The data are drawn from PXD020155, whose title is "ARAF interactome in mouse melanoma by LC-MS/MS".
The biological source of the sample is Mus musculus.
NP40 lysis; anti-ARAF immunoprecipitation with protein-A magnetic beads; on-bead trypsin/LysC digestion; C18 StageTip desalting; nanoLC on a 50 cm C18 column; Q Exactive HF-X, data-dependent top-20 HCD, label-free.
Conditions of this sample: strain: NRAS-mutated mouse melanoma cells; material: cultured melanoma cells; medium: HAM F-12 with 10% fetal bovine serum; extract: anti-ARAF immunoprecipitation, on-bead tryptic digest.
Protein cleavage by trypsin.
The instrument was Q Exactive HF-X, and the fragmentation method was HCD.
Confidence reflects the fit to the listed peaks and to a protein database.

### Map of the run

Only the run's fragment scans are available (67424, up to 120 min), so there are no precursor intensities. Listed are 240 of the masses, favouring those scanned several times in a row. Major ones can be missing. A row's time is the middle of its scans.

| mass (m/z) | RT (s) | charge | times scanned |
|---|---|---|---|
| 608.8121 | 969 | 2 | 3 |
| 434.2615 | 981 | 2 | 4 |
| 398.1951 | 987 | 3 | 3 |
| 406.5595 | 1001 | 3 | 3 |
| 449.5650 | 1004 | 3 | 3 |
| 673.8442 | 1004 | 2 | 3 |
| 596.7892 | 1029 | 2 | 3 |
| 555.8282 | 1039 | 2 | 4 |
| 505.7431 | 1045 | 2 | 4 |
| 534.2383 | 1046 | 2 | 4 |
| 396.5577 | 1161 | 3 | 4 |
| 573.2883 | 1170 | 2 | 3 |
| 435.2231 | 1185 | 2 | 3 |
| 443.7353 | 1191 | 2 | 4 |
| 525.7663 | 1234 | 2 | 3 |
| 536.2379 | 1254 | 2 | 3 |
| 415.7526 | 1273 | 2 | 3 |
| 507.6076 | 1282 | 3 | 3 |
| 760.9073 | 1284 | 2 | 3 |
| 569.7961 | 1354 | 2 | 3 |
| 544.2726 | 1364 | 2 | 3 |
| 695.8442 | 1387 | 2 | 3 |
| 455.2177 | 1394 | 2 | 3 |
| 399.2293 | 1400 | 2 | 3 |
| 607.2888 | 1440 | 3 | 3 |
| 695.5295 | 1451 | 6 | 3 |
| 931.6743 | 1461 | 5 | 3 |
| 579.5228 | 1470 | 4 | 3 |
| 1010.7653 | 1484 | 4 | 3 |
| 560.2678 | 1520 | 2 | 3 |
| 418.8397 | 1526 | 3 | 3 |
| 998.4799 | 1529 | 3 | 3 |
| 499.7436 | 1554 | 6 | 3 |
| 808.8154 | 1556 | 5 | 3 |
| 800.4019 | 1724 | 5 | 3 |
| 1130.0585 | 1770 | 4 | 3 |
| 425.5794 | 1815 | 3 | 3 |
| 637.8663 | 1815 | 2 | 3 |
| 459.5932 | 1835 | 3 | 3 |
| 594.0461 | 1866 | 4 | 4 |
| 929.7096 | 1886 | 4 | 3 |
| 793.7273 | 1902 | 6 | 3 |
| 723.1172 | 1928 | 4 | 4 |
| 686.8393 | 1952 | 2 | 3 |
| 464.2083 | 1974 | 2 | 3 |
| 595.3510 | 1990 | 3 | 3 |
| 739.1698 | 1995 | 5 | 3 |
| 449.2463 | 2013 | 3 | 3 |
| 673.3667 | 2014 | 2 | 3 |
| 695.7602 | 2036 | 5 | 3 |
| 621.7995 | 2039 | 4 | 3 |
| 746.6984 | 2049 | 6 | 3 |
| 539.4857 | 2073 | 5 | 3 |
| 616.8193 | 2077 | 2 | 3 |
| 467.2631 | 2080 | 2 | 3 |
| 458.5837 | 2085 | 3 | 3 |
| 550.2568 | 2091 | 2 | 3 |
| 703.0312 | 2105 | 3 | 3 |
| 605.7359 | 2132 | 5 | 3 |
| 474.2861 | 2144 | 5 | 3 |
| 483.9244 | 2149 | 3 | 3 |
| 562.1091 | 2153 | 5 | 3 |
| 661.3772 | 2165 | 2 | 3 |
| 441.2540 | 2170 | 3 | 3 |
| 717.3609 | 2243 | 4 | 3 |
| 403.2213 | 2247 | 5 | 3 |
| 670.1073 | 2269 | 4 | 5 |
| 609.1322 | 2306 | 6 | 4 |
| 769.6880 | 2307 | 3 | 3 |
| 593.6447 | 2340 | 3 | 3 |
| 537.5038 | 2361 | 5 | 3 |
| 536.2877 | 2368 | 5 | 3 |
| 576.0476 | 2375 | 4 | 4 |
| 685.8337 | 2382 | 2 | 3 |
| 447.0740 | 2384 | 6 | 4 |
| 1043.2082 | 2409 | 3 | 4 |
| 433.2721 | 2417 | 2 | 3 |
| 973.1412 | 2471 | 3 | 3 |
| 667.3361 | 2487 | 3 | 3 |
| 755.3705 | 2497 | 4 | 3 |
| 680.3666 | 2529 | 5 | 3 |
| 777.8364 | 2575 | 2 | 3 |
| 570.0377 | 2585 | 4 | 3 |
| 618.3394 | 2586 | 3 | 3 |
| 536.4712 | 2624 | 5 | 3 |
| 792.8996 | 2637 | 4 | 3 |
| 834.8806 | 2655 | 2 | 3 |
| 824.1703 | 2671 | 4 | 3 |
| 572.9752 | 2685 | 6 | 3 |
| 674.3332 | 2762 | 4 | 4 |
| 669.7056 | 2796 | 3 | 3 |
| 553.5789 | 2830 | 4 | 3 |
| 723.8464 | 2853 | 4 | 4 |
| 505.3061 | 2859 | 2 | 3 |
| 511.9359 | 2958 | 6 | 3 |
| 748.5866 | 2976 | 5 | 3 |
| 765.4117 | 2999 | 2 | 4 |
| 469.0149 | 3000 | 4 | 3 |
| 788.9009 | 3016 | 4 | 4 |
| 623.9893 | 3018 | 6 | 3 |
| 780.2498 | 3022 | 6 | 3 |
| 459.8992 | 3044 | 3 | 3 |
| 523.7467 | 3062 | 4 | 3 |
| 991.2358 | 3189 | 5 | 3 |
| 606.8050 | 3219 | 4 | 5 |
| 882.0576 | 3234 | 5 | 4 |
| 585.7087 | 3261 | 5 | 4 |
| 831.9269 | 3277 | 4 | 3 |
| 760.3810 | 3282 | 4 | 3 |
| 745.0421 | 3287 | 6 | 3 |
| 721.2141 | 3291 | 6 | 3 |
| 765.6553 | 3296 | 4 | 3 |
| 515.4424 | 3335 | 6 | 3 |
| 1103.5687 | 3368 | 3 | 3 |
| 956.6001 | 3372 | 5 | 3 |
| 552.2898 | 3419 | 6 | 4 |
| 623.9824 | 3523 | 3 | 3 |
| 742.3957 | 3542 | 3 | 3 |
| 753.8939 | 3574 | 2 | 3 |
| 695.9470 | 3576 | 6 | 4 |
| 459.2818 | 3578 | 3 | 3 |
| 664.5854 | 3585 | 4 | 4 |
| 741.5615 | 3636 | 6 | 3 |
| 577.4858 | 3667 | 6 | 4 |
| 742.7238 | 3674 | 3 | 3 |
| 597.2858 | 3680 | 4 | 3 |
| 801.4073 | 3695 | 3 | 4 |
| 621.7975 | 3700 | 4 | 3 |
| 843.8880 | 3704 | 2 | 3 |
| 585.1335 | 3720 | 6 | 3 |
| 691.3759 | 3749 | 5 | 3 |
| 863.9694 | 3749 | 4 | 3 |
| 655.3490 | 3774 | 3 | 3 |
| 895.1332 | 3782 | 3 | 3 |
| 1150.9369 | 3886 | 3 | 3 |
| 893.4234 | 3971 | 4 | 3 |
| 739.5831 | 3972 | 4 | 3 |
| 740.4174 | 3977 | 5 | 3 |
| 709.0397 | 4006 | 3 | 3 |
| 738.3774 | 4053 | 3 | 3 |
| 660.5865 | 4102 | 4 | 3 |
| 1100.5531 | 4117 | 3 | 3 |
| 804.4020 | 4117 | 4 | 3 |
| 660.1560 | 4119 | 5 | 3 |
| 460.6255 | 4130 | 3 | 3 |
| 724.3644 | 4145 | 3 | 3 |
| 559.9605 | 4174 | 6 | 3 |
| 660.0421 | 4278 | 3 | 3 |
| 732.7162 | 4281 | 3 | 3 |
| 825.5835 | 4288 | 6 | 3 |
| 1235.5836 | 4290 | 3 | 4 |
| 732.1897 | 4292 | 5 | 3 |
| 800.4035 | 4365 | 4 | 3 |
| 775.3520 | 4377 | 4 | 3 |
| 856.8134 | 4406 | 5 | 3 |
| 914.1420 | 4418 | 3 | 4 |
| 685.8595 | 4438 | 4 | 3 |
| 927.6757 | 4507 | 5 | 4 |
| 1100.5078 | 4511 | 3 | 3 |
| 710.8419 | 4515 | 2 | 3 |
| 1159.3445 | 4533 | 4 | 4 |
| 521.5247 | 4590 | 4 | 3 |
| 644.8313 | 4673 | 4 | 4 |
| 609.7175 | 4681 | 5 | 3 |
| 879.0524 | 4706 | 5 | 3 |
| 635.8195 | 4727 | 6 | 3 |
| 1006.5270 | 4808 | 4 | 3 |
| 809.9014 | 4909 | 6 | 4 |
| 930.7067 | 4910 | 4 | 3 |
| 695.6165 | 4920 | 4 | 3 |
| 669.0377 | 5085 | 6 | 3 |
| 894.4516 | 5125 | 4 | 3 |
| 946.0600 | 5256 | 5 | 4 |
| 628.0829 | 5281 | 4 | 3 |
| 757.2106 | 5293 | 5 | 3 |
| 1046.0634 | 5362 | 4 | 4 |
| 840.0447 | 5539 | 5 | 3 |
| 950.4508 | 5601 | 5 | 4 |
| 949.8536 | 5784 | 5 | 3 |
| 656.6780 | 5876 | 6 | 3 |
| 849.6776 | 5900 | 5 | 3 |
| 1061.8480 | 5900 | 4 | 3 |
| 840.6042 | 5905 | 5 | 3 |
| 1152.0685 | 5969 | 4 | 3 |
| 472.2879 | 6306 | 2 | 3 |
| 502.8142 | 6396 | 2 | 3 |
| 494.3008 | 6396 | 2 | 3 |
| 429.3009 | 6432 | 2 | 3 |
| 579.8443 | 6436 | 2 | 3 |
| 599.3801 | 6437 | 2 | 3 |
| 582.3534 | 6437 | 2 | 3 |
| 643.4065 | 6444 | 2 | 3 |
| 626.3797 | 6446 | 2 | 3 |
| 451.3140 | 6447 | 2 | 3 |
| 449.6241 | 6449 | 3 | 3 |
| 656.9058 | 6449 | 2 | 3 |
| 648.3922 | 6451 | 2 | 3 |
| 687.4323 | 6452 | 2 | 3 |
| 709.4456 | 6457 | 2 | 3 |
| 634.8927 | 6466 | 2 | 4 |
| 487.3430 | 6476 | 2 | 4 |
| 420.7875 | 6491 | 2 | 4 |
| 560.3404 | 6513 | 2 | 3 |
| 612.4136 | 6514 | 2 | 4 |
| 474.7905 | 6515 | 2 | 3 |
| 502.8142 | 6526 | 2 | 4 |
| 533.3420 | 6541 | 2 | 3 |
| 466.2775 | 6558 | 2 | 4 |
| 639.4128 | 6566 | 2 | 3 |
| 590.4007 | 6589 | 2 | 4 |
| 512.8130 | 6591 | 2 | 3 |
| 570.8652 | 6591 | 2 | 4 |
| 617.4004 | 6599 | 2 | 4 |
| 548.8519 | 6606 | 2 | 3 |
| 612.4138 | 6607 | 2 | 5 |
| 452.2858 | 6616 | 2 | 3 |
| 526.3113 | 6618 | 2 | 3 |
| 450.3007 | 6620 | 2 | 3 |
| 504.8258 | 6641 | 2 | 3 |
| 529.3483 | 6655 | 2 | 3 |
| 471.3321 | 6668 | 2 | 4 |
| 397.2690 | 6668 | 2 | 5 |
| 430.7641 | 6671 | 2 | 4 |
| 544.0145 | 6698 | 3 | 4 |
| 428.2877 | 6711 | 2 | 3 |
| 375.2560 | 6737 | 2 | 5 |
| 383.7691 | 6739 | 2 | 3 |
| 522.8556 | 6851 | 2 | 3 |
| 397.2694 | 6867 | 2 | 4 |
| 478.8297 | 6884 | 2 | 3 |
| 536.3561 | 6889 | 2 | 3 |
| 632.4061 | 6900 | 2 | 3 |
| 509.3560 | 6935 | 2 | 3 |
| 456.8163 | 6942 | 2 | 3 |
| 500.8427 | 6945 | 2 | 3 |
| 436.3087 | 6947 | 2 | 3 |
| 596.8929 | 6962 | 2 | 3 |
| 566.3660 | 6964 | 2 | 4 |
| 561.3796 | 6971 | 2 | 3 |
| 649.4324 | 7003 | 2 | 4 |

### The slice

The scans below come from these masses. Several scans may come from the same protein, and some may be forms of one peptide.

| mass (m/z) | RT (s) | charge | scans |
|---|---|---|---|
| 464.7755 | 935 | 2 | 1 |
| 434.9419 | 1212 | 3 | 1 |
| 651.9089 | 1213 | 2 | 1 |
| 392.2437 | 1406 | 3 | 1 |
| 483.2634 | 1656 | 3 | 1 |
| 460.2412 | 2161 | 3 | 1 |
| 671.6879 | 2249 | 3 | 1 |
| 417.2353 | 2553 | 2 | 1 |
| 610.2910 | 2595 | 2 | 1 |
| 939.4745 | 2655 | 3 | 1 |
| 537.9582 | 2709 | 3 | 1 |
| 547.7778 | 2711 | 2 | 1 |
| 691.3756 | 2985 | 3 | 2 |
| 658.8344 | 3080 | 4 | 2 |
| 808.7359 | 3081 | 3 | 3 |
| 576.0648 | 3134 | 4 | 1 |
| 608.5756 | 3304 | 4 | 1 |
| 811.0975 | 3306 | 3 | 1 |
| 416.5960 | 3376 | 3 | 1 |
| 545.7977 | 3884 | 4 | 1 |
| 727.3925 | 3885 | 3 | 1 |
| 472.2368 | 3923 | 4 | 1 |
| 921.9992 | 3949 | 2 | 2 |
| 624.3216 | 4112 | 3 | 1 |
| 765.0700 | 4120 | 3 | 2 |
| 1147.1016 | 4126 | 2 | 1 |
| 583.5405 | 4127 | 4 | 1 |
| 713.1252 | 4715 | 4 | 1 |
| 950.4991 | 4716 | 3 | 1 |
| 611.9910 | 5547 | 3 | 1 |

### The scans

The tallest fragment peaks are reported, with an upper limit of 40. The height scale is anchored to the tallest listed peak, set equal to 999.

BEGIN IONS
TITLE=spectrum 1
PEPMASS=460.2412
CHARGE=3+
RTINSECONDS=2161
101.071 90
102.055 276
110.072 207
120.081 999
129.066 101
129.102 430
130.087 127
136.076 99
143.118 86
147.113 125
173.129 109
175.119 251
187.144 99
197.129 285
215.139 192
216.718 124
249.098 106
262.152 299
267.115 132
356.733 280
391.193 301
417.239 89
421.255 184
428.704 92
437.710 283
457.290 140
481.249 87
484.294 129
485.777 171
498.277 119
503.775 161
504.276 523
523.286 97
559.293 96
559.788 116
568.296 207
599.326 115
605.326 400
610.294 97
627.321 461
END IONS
What it could be:
1) QRVNEFTLESR, probability 0.99
Source protein: Synaptopodin (Synpo, Q8CC35)
Peaks accounted for: 101.07 [a1], 102.06 [Imm-E], 120.08 [Imm-F], 175.12 [y1], 187.14 [internal TL-CO], 197.13 [internal TL-H2O], 215.14 [internal TL], 262.15 [y2], 391.19 [y3], 481.25 [b4-NH3], 498.28 [b4], 504.28 [y4], 599.33 [a5], 605.33 [y5], 610.29 [b5-NH3], 627.32 [b5]

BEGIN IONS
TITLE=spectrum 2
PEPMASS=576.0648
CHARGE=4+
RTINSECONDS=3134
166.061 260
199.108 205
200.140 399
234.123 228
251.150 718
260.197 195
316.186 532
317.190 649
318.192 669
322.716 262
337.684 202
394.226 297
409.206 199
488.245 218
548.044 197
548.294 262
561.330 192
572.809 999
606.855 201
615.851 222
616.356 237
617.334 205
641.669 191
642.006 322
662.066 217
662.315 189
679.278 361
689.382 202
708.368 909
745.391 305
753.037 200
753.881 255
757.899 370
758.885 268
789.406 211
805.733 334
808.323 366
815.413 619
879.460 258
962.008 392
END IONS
What it could be:
1) LHKPPVDVGVDSREVEHFLK, probability 0.90
Source protein: Monocarboxylate transporter 4 (Slc16a3, P57787)
Peaks accounted for: 251.15 [b2], 260.20 [y2], 394.23 [b7++], 409.21 [internal PPVD], 572.81 [y9++], 641.67 [y17+++], 642.01 [y17+++ isotope], 708.37 [y12++], 757.90 [y13++], 815.41 [y14++], 879.46 [b16++], 962.01 [y17++]

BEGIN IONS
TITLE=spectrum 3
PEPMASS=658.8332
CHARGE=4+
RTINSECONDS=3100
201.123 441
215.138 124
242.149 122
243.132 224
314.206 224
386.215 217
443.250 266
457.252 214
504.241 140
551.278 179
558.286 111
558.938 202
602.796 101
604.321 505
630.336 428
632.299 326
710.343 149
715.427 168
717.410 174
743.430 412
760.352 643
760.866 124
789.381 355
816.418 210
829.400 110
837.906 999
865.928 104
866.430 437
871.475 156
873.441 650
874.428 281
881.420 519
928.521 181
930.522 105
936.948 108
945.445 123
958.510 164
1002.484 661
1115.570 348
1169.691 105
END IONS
What it could be:
1) TARPFGIQSPGTSQIEQSPMMGRR, probability 0.90
Source protein: Synaptopodin (Synpo, Q8CC35)
Peaks accounted for: 558.94 [y15+++], 602.80 [y10++], 630.34 [b6], 710.34 [y12++], 715.43 [a7], 743.43 [b7], 760.87 [y13++], 789.38 [y14++], 829.40 [y15-NH3++], 837.91 [y15++], 871.48 [b8], 881.42 [y16++], 936.95 [y17-NH3++], 945.45 [y17++], 958.51 [b9]
Apparently also in the isolation window: SLLEIQQEEAR (2+, m/z 658.35): 201.12 [b2], 314.21 [b3], 443.25 [b4], 504.24 [y4], 632.30 [y5], 760.35 [y6], 873.44 [y7], 1002.48 [y8], 1115.57 [y9]

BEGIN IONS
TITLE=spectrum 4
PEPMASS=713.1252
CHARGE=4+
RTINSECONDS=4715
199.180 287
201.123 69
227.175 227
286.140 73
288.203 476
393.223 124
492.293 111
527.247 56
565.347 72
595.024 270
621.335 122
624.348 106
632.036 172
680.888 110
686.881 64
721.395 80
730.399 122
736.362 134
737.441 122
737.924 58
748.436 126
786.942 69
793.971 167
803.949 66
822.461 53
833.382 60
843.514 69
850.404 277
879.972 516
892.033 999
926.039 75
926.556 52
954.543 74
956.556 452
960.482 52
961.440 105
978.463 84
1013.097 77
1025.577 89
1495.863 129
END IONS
What it could be:
1) IASDGLKGRVFEVSLADLQNDEVAFR, probability 0.90
Source protein: Small ribosomal subunit protein eS1 (Rps3a, P97351)
Peaks accounted for: 393.22 [y3], 492.29 [y4], 621.34 [y5], 686.88 [b13++], 721.40 [b14-H2O++], 730.40 [b14++], 736.36 [y6], 786.94 [b15++], 822.46 [b16++], 833.38 [y7-NH3], 850.40 [y7], 879.97 [b17++], 961.44 [y8-NH3], 978.46 [y8]
Apparently also in the isolation window: DLGLAFEIPAHIK (2+, m/z 712.40): 286.14 [b3], 565.35 [y5], 954.54 [y8], 1025.58 [y9]

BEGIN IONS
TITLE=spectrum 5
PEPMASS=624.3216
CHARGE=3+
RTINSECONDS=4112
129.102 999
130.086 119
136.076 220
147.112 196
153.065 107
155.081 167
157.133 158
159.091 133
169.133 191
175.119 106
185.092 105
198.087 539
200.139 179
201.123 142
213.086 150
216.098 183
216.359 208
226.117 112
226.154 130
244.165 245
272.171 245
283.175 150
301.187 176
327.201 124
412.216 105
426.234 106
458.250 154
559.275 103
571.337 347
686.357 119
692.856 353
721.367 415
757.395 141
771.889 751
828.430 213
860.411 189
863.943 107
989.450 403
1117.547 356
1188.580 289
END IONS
What it could be:
1) GSAITGPVAKECADLWPR, probability 0.99
Source protein: Large ribosomal subunit protein uL14 (Rpl23, P62830)
Peaks accounted for: 155.08 [internal GP], 159.09 [Imm-W], 175.12 [y1], 198.09 [b3-H2O], 200.14 [internal AK], 216.10 [b3], 272.17 [y2], 412.22 [b5-H2O], 458.25 [y3], 559.28 [y9++], 571.34 [y4], 686.36 [y5], 692.86 [y12++], 721.37 [y13++], 757.40 [y6], 771.89 [y14++], 828.43 [y15++], 860.41 [y7], 863.94 [y16++], 989.45 [y8], 1117.55 [y9], 1188.58 [y10]

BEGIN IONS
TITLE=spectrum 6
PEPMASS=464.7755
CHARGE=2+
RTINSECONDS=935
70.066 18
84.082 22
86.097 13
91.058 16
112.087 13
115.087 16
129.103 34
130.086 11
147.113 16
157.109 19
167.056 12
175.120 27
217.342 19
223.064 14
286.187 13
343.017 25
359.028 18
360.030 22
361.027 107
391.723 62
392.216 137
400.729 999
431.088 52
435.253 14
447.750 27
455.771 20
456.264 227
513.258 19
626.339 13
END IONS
What it could be:
1) RNNQIRK, probability 0.95
Source protein: Small ribosomal subunit protein eS1 (Rps3a, P97351)
Peaks accounted for: 84.08 [Imm-K-NH3], 86.10 [Imm-L/I], 112.09 [Imm-R-NH3], 129.10 [y1-H2O], 130.09 [y1-NH3], 147.11 [y1], 286.19 [y2-NH3], 391.72 [b6++], 455.77 [prec-H2O++], 456.26 [prec-NH3++], 513.26 [b4], 626.34 [b5]

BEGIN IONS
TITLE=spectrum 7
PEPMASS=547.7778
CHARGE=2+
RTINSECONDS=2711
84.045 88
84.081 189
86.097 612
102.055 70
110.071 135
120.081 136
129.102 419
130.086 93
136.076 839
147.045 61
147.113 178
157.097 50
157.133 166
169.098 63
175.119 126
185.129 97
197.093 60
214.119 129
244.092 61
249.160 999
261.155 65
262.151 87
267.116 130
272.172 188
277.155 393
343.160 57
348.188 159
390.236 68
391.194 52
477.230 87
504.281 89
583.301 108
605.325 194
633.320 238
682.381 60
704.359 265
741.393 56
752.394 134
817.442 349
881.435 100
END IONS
Compared with scan 1, the neutral mass is about 284.16 Da lighter. Shared peaks include that scan's y1, y2, y3, y4 and y5. Moved by the same mass: that scan's b4 to 214.12 (b2 here), b5 to 343.16 (b3 here).
What it could be:
1) VNEFTLESR, probability 0.99
Source protein: Synaptopodin (Synpo, Q8CC35)
Peaks accounted for: 84.05 [Imm-E-H2O], 86.10 [Imm-L/I], 102.06 [Imm-E], 120.08 [Imm-F], 175.12 [y1], 197.09 [b2-NH3], 214.12 [b2], 262.15 [y2], 343.16 [b3], 391.19 [y3], 504.28 [y4], 605.33 [y5], 704.36 [b6], 752.39 [y6], 881.44 [y7]

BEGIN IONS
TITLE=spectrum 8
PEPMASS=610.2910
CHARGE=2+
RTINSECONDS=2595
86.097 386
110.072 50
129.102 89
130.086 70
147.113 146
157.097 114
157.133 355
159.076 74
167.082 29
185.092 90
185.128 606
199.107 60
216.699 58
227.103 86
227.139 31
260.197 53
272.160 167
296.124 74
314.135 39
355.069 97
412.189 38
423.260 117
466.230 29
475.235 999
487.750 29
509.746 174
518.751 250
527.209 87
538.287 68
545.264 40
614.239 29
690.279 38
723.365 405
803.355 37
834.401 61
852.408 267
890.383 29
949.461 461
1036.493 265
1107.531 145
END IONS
What it could be:
1) HYWEVDVSGK, probability 0.60
Source protein: Tripartite motif-containing 12C (Trim12c, D3Z3L3), if the peptide is right
Peaks accounted for: 110.07 [Imm-H], 129.10 [y1-H2O], 130.09 [y1-NH3], 147.11 [y1]
Apparently also in the isolation window: IASPEGQDYLK (2+, m/z 610.81): 185.13 [b2], 260.20 [y2], 272.16 [b3], 423.26 [y3], 538.29 [y4], 723.37 [y6], 852.41 [y7], 949.46 [y8], 1036.49 [y9], 1107.53 [y10]

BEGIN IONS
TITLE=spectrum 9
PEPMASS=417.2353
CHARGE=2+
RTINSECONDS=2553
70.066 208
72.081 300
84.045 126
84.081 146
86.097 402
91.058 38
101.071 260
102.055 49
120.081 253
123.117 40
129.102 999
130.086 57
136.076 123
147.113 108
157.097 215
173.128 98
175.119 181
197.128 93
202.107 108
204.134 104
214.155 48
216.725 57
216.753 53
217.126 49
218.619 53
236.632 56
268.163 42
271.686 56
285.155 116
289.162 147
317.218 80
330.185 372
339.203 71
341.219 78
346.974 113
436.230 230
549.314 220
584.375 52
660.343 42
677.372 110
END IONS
What it could be:
1) GVQLFNR, probability 0.99
Source protein: Synaptopodin (Synpo, Q8CC35)
Peaks accounted for: 72.08 [Imm-V], 84.05 [Imm-Q-NH3], 86.10 [Imm-L/I], 101.07 [Imm-Q], 120.08 [Imm-F], 129.10 [a2], 157.10 [b2], 175.12 [y1], 285.16 [b3], 289.16 [y2], 341.22 [internal VQL], 436.23 [y3], 549.31 [y4], 660.34 [y5-NH3], 677.37 [y5]

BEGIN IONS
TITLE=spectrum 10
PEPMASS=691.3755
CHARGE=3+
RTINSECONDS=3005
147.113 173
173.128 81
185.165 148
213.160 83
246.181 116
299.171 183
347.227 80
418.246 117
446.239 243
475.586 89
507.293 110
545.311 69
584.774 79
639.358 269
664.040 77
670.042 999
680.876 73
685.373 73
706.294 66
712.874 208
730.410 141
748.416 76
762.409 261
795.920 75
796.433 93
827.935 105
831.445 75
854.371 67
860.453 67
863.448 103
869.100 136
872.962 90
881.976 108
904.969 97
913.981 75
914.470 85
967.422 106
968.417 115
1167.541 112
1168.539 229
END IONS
What it could be:
1) GRLNRLPAAGVGDM(ox)VMATVK, probability 0.90
Source protein: Large ribosomal subunit protein uL14 (Rpl23, P62830)
Peaks accounted for: 147.11 [y1], 246.18 [y2], 299.17 [internal AAGV], 347.23 [y3], 639.36 [b13++], 670.04 [prec-CH4SO+++], 685.37 [prec-H2O+++], 712.87 [b14++], 762.41 [b15++], 827.94 [b16++], 863.45 [b17++], 904.97 [b18-H2O++], 913.98 [b18++]

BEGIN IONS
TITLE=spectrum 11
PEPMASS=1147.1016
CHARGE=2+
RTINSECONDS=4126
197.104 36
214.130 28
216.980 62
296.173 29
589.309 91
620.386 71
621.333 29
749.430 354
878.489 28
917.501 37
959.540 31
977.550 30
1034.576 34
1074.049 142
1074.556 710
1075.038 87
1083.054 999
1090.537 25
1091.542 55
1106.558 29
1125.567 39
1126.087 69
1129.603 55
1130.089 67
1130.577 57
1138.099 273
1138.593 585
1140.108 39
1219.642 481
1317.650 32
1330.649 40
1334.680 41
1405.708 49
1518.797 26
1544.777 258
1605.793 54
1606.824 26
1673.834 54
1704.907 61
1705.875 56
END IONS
What it could be:
1) GRVFEVSLADLQNDEVAFRK, probability 0.99
Source protein: Small ribosomal subunit protein eS1 (Rps3a, P97351)
Peaks accounted for: 197.10 [b2-NH3], 214.13 [b2], 296.17 [b3-NH3], 589.31 [b5], 620.39 [y5], 749.43 [y6], 959.54 [b9], 1074.05 [b19++], 1074.56 [b10], 1106.56 [y9], 1138.10 [prec-H2O++], 1138.59 [prec-NH3++], 1219.64 [y10], 1317.65 [y11-NH3], 1334.68 [y11], 1405.71 [y12], 1518.80 [y13], 1544.78 [b14], 1673.83 [b15], 1704.91 [y15]

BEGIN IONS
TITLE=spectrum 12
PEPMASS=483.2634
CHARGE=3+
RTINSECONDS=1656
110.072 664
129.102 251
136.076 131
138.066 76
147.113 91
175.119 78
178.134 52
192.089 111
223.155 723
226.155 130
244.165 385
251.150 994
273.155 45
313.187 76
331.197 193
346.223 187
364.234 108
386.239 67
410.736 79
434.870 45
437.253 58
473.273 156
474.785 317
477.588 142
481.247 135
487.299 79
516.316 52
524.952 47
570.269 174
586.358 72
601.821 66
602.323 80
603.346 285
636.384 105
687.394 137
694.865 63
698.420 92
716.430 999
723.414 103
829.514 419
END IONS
What it could be:
1) RQIRYEDLQAR, probability 0.90
Source protein: Tripartite motif-containing 12C (Trim12c, D3Z3L3)
Peaks accounted for: 136.08 [Imm-Y], 175.12 [y1], 477.59 [prec-NH3+++], 481.25 [b7++], 487.30 [y4], 601.82 [b9++], 602.32 [y5]

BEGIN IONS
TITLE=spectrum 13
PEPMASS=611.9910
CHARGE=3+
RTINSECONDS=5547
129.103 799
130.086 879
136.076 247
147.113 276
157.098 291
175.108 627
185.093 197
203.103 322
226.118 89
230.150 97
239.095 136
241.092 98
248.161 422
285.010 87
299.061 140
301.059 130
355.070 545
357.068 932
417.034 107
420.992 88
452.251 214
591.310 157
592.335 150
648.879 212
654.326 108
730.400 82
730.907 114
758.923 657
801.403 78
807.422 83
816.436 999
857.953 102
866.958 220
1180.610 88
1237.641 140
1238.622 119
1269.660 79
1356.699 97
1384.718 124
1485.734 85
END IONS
What it could be:
1) TTDGYLLRLFCVGFTK, probability 0.99
Source protein: Small ribosomal subunit protein eS1 (Rps3a, P97351)
Peaks accounted for: 129.10 [y1-H2O], 130.09 [y1-NH3], 136.08 [Imm-Y], 147.11 [y1], 157.10 [internal VG], 175.11 [a2], 185.09 [b2-H2O], 203.10 [b2], 230.15 [y2-H2O], 248.16 [y2], 452.25 [y4], 592.34 [y10++], 648.88 [y11++], 654.33 [y6], 758.92 [y13++], 801.40 [y7], 807.42 [y14-H2O++], 816.44 [y14++], 857.95 [y15-H2O++], 866.96 [y15++]

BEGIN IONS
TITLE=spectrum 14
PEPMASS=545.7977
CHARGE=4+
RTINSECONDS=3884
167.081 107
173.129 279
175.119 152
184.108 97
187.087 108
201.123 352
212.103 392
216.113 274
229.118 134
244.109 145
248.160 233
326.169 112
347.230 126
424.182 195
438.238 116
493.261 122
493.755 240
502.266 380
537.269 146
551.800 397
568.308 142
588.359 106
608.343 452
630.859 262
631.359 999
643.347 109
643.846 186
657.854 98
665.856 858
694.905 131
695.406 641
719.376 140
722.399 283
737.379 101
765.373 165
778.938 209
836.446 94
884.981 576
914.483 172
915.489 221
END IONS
What it could be:
1) VTPNPDLLDLVQTADEKRR, probability 0.99
Source protein: Synaptopodin (Synpo, Q8CC35)
Peaks accounted for: 173.13 [a2], 175.12 [y1], 184.11 [internal PN-CO], 201.12 [b2], 212.10 [internal PN], 229.12 [internal DL], 326.17 [internal PDL], 424.18 [internal PNPD], 438.24 [y7++], 493.26 [y8-H2O++], 493.76 [y8-NH3++], 502.27 [y8++], 537.27 [internal PNPDL], 551.80 [y9++], 588.36 [y4], 608.34 [y10++], 665.86 [y11++], 719.38 [b7-H2O], 722.40 [y12++], 737.38 [b7], 778.94 [y13++], 836.45 [y14++], 884.98 [y15++]

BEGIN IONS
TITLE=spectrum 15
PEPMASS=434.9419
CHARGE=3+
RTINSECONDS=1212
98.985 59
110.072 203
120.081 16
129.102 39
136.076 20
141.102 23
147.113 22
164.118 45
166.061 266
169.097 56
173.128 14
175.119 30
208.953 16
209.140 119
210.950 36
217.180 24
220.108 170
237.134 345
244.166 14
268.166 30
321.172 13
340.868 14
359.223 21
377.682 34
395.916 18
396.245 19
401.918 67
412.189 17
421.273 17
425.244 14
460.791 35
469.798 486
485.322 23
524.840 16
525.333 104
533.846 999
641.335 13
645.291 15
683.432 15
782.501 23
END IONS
What it could be:
1) VHPAVVIRQRK, probability 0.90
Source protein: Large ribosomal subunit protein uL14 (Rpl23, P62830)
Peaks accounted for: 110.07 [Imm-H], 129.10 [y1-H2O], 141.10 [internal PA-CO], 147.11 [y1], 169.10 [internal PA], 209.14 [a2], 237.13 [b2], 268.17 [internal PAV], 401.92 [y10+++], 485.32 [y8++], 525.33 [y9-NH3++], 533.85 [y9++], 683.43 [y5-NH3], 782.50 [y6-NH3]

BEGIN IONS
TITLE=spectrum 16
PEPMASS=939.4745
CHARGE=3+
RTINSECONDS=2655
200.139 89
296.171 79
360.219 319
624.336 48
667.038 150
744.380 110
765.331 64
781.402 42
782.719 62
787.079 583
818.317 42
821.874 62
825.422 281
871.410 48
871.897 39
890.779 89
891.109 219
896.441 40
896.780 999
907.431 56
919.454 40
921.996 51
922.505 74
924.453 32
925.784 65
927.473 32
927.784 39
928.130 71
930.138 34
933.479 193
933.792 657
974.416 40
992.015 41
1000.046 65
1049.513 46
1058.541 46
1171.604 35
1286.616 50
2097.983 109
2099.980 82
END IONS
What it could be:
1) NIDDGTSDRPYSHALVAGIDRYPRK, probability 0.90
Source protein: Large ribosomal subunit protein eL27 (Rpl27, P61358)
Peaks accounted for: 200.14 [a2], 360.22 [y5++], 765.33 [b14++], 818.32 [b8], 821.87 [b15++], 825.42 [y22+++], 871.41 [b16++], 922.00 [y16++], 922.51 [y16++ isotope], 933.79 [prec-NH3+++], 974.42 [b9], 1000.05 [y17++], 1171.60 [y21-NH3++], 2097.98 [b20]

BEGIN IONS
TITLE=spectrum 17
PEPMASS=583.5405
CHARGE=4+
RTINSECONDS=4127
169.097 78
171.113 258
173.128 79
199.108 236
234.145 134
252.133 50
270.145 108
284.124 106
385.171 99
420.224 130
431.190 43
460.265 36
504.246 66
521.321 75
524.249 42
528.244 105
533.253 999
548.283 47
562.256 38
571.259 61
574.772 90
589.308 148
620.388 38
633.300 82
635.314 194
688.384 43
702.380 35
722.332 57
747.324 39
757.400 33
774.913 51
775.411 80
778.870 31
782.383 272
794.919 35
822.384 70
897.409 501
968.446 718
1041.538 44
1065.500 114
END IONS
What it could be:
1) GRVFEVSLADLQNDEVAFRK, carrying a calcium ion in place of two protons (+37.947 Da) at an undetermined site, probability 0.40
Source protein: Small ribosomal subunit protein eS1 (Rps3a, P97351), if the peptide is right
Peaks accounted for: 460.27 [b4], 521.32 [y4], 589.31 [b5], 620.39 [y5], 688.38 [b6], 722.33 [y12++], 757.40 [b7-H2O], 775.41 [b7], 778.87 [y13++], 822.38 [y14++], 897.41 [b16-NH3++]

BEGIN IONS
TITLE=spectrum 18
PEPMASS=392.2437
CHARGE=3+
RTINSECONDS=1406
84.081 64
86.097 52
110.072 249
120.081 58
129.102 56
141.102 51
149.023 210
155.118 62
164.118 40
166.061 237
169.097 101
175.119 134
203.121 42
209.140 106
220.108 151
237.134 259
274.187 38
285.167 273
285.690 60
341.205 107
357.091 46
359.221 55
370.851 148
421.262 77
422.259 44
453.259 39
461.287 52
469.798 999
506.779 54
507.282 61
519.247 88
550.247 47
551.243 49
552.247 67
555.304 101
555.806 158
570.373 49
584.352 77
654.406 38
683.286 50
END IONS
Against scan 15, the neutral mass is about 128.09 Da lighter. Shared peaks include that scan's b2. Shifted by that mass, divided by the ion's charge: scan 15's y9++ to 469.80 (y8++ here), y10+++ to 359.22 (y9+++ here).
What it could be:
1) VHPAVVIRQR, probability 0.60
Source protein: Large ribosomal subunit protein uL14 (Rpl23, P62830), if the peptide is right
Peaks accounted for: 86.10 [Imm-L/I], 110.07 [Imm-H], 141.10 [internal PA-CO], 169.10 [internal PA], 175.12 [y1], 209.14 [a2], 237.13 [b2], 285.17 [y2-H2O], 359.22 [y9+++], 461.29 [y8-NH3++], 469.80 [y8++], 654.41 [y5-NH3]

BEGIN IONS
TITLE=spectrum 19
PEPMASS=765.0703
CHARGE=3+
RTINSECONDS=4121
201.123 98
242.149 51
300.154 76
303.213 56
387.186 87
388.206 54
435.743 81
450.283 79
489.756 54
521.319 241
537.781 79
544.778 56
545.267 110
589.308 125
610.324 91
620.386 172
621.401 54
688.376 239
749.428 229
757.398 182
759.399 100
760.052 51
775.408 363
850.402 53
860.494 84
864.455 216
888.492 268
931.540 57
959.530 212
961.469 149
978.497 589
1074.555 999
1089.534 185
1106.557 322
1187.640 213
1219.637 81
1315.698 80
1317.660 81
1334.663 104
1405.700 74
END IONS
Same neutral mass as scan 11, at another charge and at about the same time. The peaks in common include scan 11's b9, b10, y5, y6, y9, y10, y11 and y12.
What it could be:
1) GRVFEVSLADLQNDEVAFRK, probability 0.99
Source protein: Small ribosomal subunit protein eS1 (Rps3a, P97351)
Peaks accounted for: 201.12 [internal SL], 242.15 [internal LQ], 300.15 [internal LAD], 303.21 [y2], 387.19 [internal SLAD], 388.21 [b7++], 435.74 [b8-H2O++], 450.28 [y3], 489.76 [y8++], 521.32 [y4], 537.78 [b10++], 544.78 [y9-H2O++], 545.27 [y9-NH3++], 589.31 [b5], 610.32 [y10++], 620.39 [y5], 688.38 [b6], 749.43 [y6], 757.40 [b7-H2O], 759.40 [prec-NH3+++], 775.41 [b7], 860.49 [a8], 864.46 [y7], 888.49 [b8], 931.54 [a9], 959.53 [b9], 961.47 [y8-NH3], 978.50 [y8], 1074.56 [b10], 1089.53 [y9-NH3], 1106.56 [y9], 1187.64 [b11], 1219.64 [y10], 1315.70 [b12], 1334.66 [y11], 1405.70 [y12]

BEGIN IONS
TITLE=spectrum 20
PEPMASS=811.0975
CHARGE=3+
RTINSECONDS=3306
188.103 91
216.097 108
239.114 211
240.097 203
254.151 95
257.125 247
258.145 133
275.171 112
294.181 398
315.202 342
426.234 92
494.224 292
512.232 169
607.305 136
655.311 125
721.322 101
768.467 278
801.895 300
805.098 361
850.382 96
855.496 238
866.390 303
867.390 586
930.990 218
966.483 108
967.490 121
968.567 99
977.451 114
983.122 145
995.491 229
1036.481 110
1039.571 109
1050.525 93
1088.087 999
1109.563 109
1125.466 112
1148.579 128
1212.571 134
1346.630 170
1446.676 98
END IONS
What it could be:
1) QQPYQMRPSLYALSPVKEPAK, probability 0.90
Source protein: Synaptopodin (Synpo, Q8CC35)
Peaks accounted for: 239.11 [b2-H2O], 240.10 [b2-NH3], 257.13 [b2], 258.15 [internal KE], 315.20 [y3], 426.23 [y4-H2O], 768.47 [y7], 805.10 [prec-H2O+++], 855.50 [y8], 968.57 [y9], 1039.57 [y18++], 1050.53 [b18-NH3++], 1088.09 [y19++], 1212.57 [b10-NH3], 1446.68 [b12-NH3]

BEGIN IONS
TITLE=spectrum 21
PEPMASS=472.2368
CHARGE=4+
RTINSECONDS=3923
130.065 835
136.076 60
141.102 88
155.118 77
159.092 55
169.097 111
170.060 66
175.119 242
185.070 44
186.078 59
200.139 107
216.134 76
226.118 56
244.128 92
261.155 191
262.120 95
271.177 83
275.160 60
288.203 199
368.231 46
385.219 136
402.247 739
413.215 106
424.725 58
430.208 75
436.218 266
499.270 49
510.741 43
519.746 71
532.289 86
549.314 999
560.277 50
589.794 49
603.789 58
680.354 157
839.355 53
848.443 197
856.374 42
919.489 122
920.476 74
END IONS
What it could be:
1) KDW(diox)YDVKAPAMFNIR, probability 0.60
Source protein: Small ribosomal subunit protein eS1 (Rps3a, P97351), if the peptide is right
Peaks accounted for: 136.08 [Imm-Y], 141.10 [internal AP-CO], 159.09 [Imm-W], 169.10 [internal AP], 175.12 [y1], 200.14 [internal KA], 216.13 [a2], 226.12 [b2-H2O], 244.13 [b2], 262.12 [internal FN], 271.18 [y2-NH3], 275.16 [y4++], 288.20 [y2], 368.23 [internal KAPA], 385.22 [y3-NH3], 402.25 [y3], 424.73 [y7++], 510.74 [b8-H2O++], 519.75 [b8++], 532.29 [y4-NH3], 549.31 [y4], 603.79 [b10++], 680.35 [y5], 839.36 [b6], 848.44 [y7]

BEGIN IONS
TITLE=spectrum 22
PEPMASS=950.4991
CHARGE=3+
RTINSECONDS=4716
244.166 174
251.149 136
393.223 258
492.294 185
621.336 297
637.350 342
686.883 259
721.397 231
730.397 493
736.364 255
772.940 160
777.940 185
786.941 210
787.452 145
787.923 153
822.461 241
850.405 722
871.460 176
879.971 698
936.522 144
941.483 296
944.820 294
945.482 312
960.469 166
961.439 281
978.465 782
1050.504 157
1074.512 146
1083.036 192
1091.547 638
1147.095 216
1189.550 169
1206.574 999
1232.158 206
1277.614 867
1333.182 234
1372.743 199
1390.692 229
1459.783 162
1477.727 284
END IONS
The same neutral mass as scan 4, in a different charge state and at about the same time. Recurring here: scan 4's b16++, b17++, y3, y4, y5, y6, y7 and y8.
What it could be:
1) IASDGLKGRVFEVSLADLQNDEVAFR, probability 0.99
Source protein: Small ribosomal subunit protein eS1 (Rps3a, P97351)
Peaks accounted for: 244.17 [a3], 393.22 [y3], 492.29 [y4], 621.34 [y5], 637.35 [b12++], 686.88 [b13++], 721.40 [b14-H2O++], 730.40 [b14++], 736.36 [y6], 777.94 [b15-H2O++], 786.94 [b15++], 822.46 [b16++], 850.41 [y7], 871.46 [b17-NH3++], 879.97 [b17++], 936.52 [b18++], 944.82 [prec-NH3+++], 961.44 [y8-NH3], 978.47 [y8], 1074.51 [y9-NH3], 1083.04 [y19++], 1091.55 [y9], 1147.10 [y20++], 1189.55 [y10-NH3], 1206.57 [y10], 1232.16 [y22++], 1277.61 [y11], 1333.18 [y24++], 1372.74 [b13], 1390.69 [y12], 1459.78 [b14], 1477.73 [y13]

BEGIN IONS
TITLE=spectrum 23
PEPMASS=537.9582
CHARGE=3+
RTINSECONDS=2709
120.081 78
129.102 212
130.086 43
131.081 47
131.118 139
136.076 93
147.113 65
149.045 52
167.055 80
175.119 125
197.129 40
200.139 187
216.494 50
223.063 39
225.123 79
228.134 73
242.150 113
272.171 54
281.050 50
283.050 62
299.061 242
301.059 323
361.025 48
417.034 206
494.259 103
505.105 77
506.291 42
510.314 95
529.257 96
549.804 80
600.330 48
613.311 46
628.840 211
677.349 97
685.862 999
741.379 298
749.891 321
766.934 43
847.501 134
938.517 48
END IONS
What it could be:
1) IQNGTSGVRFIYTR, probability 0.99
Source protein: Heterogeneous nuclear ribonucleoprotein H2 (Hnrnph2, P70333)
Peaks accounted for: 120.08 [Imm-F], 136.08 [Imm-Y], 175.12 [y1], 225.12 [b2-NH3], 242.15 [b2], 506.29 [y8++], 549.80 [y9++], 600.33 [y10++], 628.84 [y11++], 677.35 [y12-NH3++], 685.86 [y12++], 741.38 [y13-NH3++], 749.89 [y13++]

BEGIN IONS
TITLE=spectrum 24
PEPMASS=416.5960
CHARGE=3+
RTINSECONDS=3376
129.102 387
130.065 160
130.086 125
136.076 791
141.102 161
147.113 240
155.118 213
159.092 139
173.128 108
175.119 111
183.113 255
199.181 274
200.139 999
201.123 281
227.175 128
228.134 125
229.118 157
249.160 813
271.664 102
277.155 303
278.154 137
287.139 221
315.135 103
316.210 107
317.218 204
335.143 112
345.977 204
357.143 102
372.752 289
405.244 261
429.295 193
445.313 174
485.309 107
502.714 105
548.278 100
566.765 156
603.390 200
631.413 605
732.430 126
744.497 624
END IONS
What it could be:
1) NLYIISVKGIK, probability 0.99
Source protein: Large ribosomal subunit protein uL14 (Rpl23, P62830)
Peaks accounted for: 129.10 [y1-H2O], 130.09 [y1-NH3], 136.08 [Imm-Y], 147.11 [y1], 173.13 [internal IS-CO], 183.11 [internal IS-H2O], 199.18 [internal II-CO], 200.14 [a2], 201.12 [internal IS], 227.18 [internal II], 228.13 [b2], 249.16 [internal LY-CO], 277.16 [internal LY], 316.21 [y6++], 317.22 [y3], 372.75 [y7++], 429.30 [y8++], 445.31 [y4], 631.41 [y6], 744.50 [y7]

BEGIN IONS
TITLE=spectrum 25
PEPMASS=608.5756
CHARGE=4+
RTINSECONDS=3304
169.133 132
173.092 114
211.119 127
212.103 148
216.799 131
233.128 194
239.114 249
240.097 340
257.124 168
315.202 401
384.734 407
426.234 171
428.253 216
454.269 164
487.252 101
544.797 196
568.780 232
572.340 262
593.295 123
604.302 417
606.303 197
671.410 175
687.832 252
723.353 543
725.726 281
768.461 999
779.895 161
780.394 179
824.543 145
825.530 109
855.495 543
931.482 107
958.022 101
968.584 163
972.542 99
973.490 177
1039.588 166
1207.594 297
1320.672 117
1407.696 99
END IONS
Same neutral mass as scan 20, at another charge and at about the same time. The peaks in common include that scan's b2, y3, y7, y8 and y9.
What it could be:
1) QQPYQMRPSLYALSPVKEPAK, probability 0.90
Source protein: Synaptopodin (Synpo, Q8CC35)
Peaks accounted for: 239.11 [b2-H2O], 240.10 [b2-NH3], 257.12 [b2], 315.20 [y3], 384.73 [y7++], 426.23 [y4-H2O], 428.25 [y8++], 454.27 [internal PVKE], 572.34 [y5], 606.30 [b10-H2O++], 671.41 [y6], 687.83 [b11-H2O++], 723.35 [b12-H2O++], 725.73 [y19+++], 768.46 [y7], 779.90 [b13-H2O++], 780.39 [b13-NH3++], 855.50 [y8], 958.02 [y17++], 968.58 [y9]

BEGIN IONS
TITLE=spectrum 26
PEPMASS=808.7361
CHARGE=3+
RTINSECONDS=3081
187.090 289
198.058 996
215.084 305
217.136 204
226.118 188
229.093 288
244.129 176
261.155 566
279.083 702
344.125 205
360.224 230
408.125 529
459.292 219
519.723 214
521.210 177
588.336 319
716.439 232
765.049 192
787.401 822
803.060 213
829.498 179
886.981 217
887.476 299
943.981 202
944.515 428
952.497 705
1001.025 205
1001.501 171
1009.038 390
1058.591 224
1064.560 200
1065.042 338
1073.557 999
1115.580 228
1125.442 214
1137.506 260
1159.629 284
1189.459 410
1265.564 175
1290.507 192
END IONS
What it could be:
1) M(ox)MEIMTREVQTNDLKEVVNK, probability 0.55
2) MM(ox)EIMTREVQTNDLKEVVNK, probability 0.45
Source protein: Small ribosomal subunit protein eS1 (Rps3a, P97351)
Peaks accounted for under the best match: 215.08 [b2-CH4SO], 244.13 [y2-NH3], 261.16 [y2], 279.08 [b2], 344.13 [b3-CH4SO], 360.22 [y3], 408.13 [b3], 459.29 [y4], 519.72 [b8++], 521.21 [b4], 588.34 [y5], 787.40 [prec-CH4SO+++], 803.06 [prec-NH3+++], 886.98 [y15++], 887.48 [y15++ isotope], 943.98 [y16-NH3++], 952.50 [y16++], 1009.04 [y17++], 1058.59 [y9], 1064.56 [y18-H2O++], 1065.04 [y18-NH3++], 1073.56 [y18++], 1137.51 [b9], 1159.63 [y10], 1265.56 [b10]

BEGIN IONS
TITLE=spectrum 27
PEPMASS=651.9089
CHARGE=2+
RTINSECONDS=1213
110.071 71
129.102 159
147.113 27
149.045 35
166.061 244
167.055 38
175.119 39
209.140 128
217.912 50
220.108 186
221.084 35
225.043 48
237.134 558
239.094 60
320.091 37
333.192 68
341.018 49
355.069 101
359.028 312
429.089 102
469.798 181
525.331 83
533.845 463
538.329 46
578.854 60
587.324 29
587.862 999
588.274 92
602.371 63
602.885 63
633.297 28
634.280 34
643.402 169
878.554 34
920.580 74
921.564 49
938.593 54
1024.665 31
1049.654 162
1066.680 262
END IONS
Same neutral mass as scan 15, at another charge and at about the same time. The peaks in common include scan 15's b2, y1 and y9++.
What it could be:
1) VHPAVVIRQRK, probability 0.90
Source protein: Large ribosomal subunit protein uL14 (Rpl23, P62830)
Peaks accounted for: 110.07 [Imm-H], 129.10 [y1-H2O], 147.11 [y1], 209.14 [a2], 237.13 [b2], 525.33 [y9-NH3++], 533.85 [y9++], 578.85 [b10++], 602.37 [y10++], 643.40 [prec-NH3++], 1049.65 [y9-NH3], 1066.68 [y9]

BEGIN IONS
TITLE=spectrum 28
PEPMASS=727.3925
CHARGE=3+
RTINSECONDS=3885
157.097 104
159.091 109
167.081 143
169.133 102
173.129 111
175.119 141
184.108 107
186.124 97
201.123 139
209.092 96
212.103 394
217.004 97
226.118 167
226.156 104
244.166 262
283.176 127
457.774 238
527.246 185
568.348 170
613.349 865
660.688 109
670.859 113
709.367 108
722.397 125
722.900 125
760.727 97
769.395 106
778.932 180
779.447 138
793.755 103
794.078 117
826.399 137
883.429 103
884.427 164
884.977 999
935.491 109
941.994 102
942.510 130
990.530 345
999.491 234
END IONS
Same neutral mass as scan 14, in a different charge state and at about the same time. Recurring here: scan 14's b2, y1, y12++, y13++ and y15++.
What it could be:
1) VTPNPDLLDLVQTADEKRR, probability 0.90
Source protein: Synaptopodin (Synpo, Q8CC35)
Peaks accounted for: 173.13 [a2], 175.12 [y1], 201.12 [b2], 660.69 [y17+++], 722.40 [y12++], 722.90 [y12++ isotope], 778.93 [y13++], 884.98 [y15++], 941.99 [y16++], 990.53 [y17++]

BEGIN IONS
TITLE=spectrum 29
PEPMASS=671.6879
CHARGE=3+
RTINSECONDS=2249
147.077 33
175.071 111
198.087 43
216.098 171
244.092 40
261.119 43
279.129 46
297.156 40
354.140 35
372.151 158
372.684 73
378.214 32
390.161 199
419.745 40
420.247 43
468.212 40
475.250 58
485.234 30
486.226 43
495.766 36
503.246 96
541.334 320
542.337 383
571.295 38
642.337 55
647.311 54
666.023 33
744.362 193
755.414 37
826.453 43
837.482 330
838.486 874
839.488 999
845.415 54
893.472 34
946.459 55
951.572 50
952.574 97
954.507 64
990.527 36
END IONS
What it could be:
1) ARSQQIAAQLTTPPSSNSR, probability 0.90
Source protein: Synaptopodin (Synpo, Q8CC35)
Peaks accounted for: 372.68 [y7++], 378.21 [b7++], 571.30 [b5], 647.31 [y6], 666.02 [prec-NH3+++], 744.36 [y7], 755.41 [b7], 826.45 [b8], 845.42 [y8], 893.47 [y17++], 946.46 [y9], 954.51 [b9]

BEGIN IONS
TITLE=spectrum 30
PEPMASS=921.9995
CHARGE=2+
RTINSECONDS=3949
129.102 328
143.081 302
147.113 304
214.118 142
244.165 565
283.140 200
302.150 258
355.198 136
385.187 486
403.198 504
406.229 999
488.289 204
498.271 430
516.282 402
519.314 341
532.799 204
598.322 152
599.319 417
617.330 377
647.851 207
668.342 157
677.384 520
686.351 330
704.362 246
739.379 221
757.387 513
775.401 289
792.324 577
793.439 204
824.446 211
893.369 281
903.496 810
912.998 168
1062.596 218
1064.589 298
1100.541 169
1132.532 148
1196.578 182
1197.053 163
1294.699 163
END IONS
Against scan 10, the neutral mass is about 229.12 Da lighter. Recurring here: scan 10's y1. Moved by the same mass, divided by the ion's charge: that scan's b14++ to 598.32 (b12++ here), b15++ to 647.85 (b13++ here).
What it could be:
1) LNRLPAAGVGDMVMATVK, probability 0.60
Source protein: Large ribosomal subunit protein uL14 (Rpl23, P62830), if the peptide is right
Peaks accounted for: 129.10 [y1-H2O], 147.11 [y1], 532.80 [b11++], 598.32 [b12++], 647.85 [b13++], 704.36 [b14-H2O++], 913.00 [prec-H2O++], 1064.59 [b11], 1294.70 [b13]

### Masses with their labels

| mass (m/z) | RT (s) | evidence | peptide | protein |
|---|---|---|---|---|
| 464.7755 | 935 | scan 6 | RNNQIRK | Rps3a |
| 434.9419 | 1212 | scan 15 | VHPAVVIRQRK | Rpl23 |
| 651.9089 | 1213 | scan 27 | VHPAVVIRQRK | Rpl23 |
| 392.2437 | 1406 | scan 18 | VHPAVVIRQR (uncertain) | Rpl23, if the peptide is right |
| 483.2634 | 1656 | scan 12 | RQIRYEDLQAR | Trim12c |
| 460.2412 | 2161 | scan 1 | QRVNEFTLESR | Synpo |
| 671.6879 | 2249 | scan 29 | ARSQQIAAQLTTPPSSNSR | Synpo |
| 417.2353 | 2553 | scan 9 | GVQLFNR | Synpo |
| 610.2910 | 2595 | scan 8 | HYWEVDVSGK (uncertain) | Trim12c, if the peptide is right |
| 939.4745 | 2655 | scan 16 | NIDDGTSDRPYSHALVAGIDRYPRK | Rpl27 |
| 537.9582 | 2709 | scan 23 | IQNGTSGVRFIYTR | Hnrnph2 |
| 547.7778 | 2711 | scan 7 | VNEFTLESR | Synpo |
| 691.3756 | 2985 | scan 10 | GRLNRLPAAGVGDM(ox)VMATVK | Rpl23 |
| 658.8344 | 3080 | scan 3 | TARPFGIQSPGTSQIEQSPMMGRR | Synpo |
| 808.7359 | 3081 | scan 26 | M(ox)MEIMTREVQTNDLKEVVNK (site uncertain) | Rps3a |
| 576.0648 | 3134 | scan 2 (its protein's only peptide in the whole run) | LHKPPVDVGVDSREVEHFLK | Slc16a3 (rests on one peptide) |
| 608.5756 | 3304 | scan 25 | QQPYQMRPSLYALSPVKEPAK | Synpo |
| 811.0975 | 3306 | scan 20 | QQPYQMRPSLYALSPVKEPAK | Synpo |
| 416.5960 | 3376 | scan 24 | NLYIISVKGIK | Rpl23 |
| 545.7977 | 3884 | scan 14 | VTPNPDLLDLVQTADEKRR | Synpo |
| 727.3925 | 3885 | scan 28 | VTPNPDLLDLVQTADEKRR | Synpo |
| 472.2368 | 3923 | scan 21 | KDW(diox)YDVKAPAMFNIR (uncertain) | Rps3a, if the peptide is right |
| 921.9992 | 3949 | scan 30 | LNRLPAAGVGDMVMATVK (uncertain) | Rpl23, if the peptide is right |
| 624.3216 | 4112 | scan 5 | GSAITGPVAKECADLWPR | Rpl23 |
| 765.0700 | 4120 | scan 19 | GRVFEVSLADLQNDEVAFRK | Rps3a |
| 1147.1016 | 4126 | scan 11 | GRVFEVSLADLQNDEVAFRK | Rps3a |
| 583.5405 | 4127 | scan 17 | GRVFEVSLADLQNDEVAFRK with a calcium ion in place of two protons (+37.947 Da) (unlocalised) (only a guess) | Rps3a, if the peptide is right |
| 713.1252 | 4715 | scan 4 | IASDGLKGRVFEVSLADLQNDEVAFR | Rps3a |
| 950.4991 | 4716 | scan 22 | IASDGLKGRVFEVSLADLQNDEVAFR | Rps3a |
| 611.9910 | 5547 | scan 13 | TTDGYLLRLFCVGFTK | Rps3a |

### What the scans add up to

- Scans 1, 3, 7, 9, 14, 20, 25, 28 and 29: 7 peptides of Synaptopodin (Synpo, Q8CC35). These scans cover residues 145-170, 173-183, 471-494, 620-638 and 792-812 of its 929 residues.
- Scans 4, 6, 11, 13, 19, 22 and 26: 5 peptides of Small ribosomal subunit protein eS1 (Rps3a, P97351). These scans cover residues 57-83, 129-144, 146-152 and 168-187 of its 264 residues. Scans 17 and 21 may belong here too.
- Scans 5, 10, 15, 24 and 27: 4 peptides of Large ribosomal subunit protein uL14 (Rpl23, P62830). These scans cover residues 36-66, 76-86 and 114-131 of its 140 residues. Scans 18 and 30 may belong here too.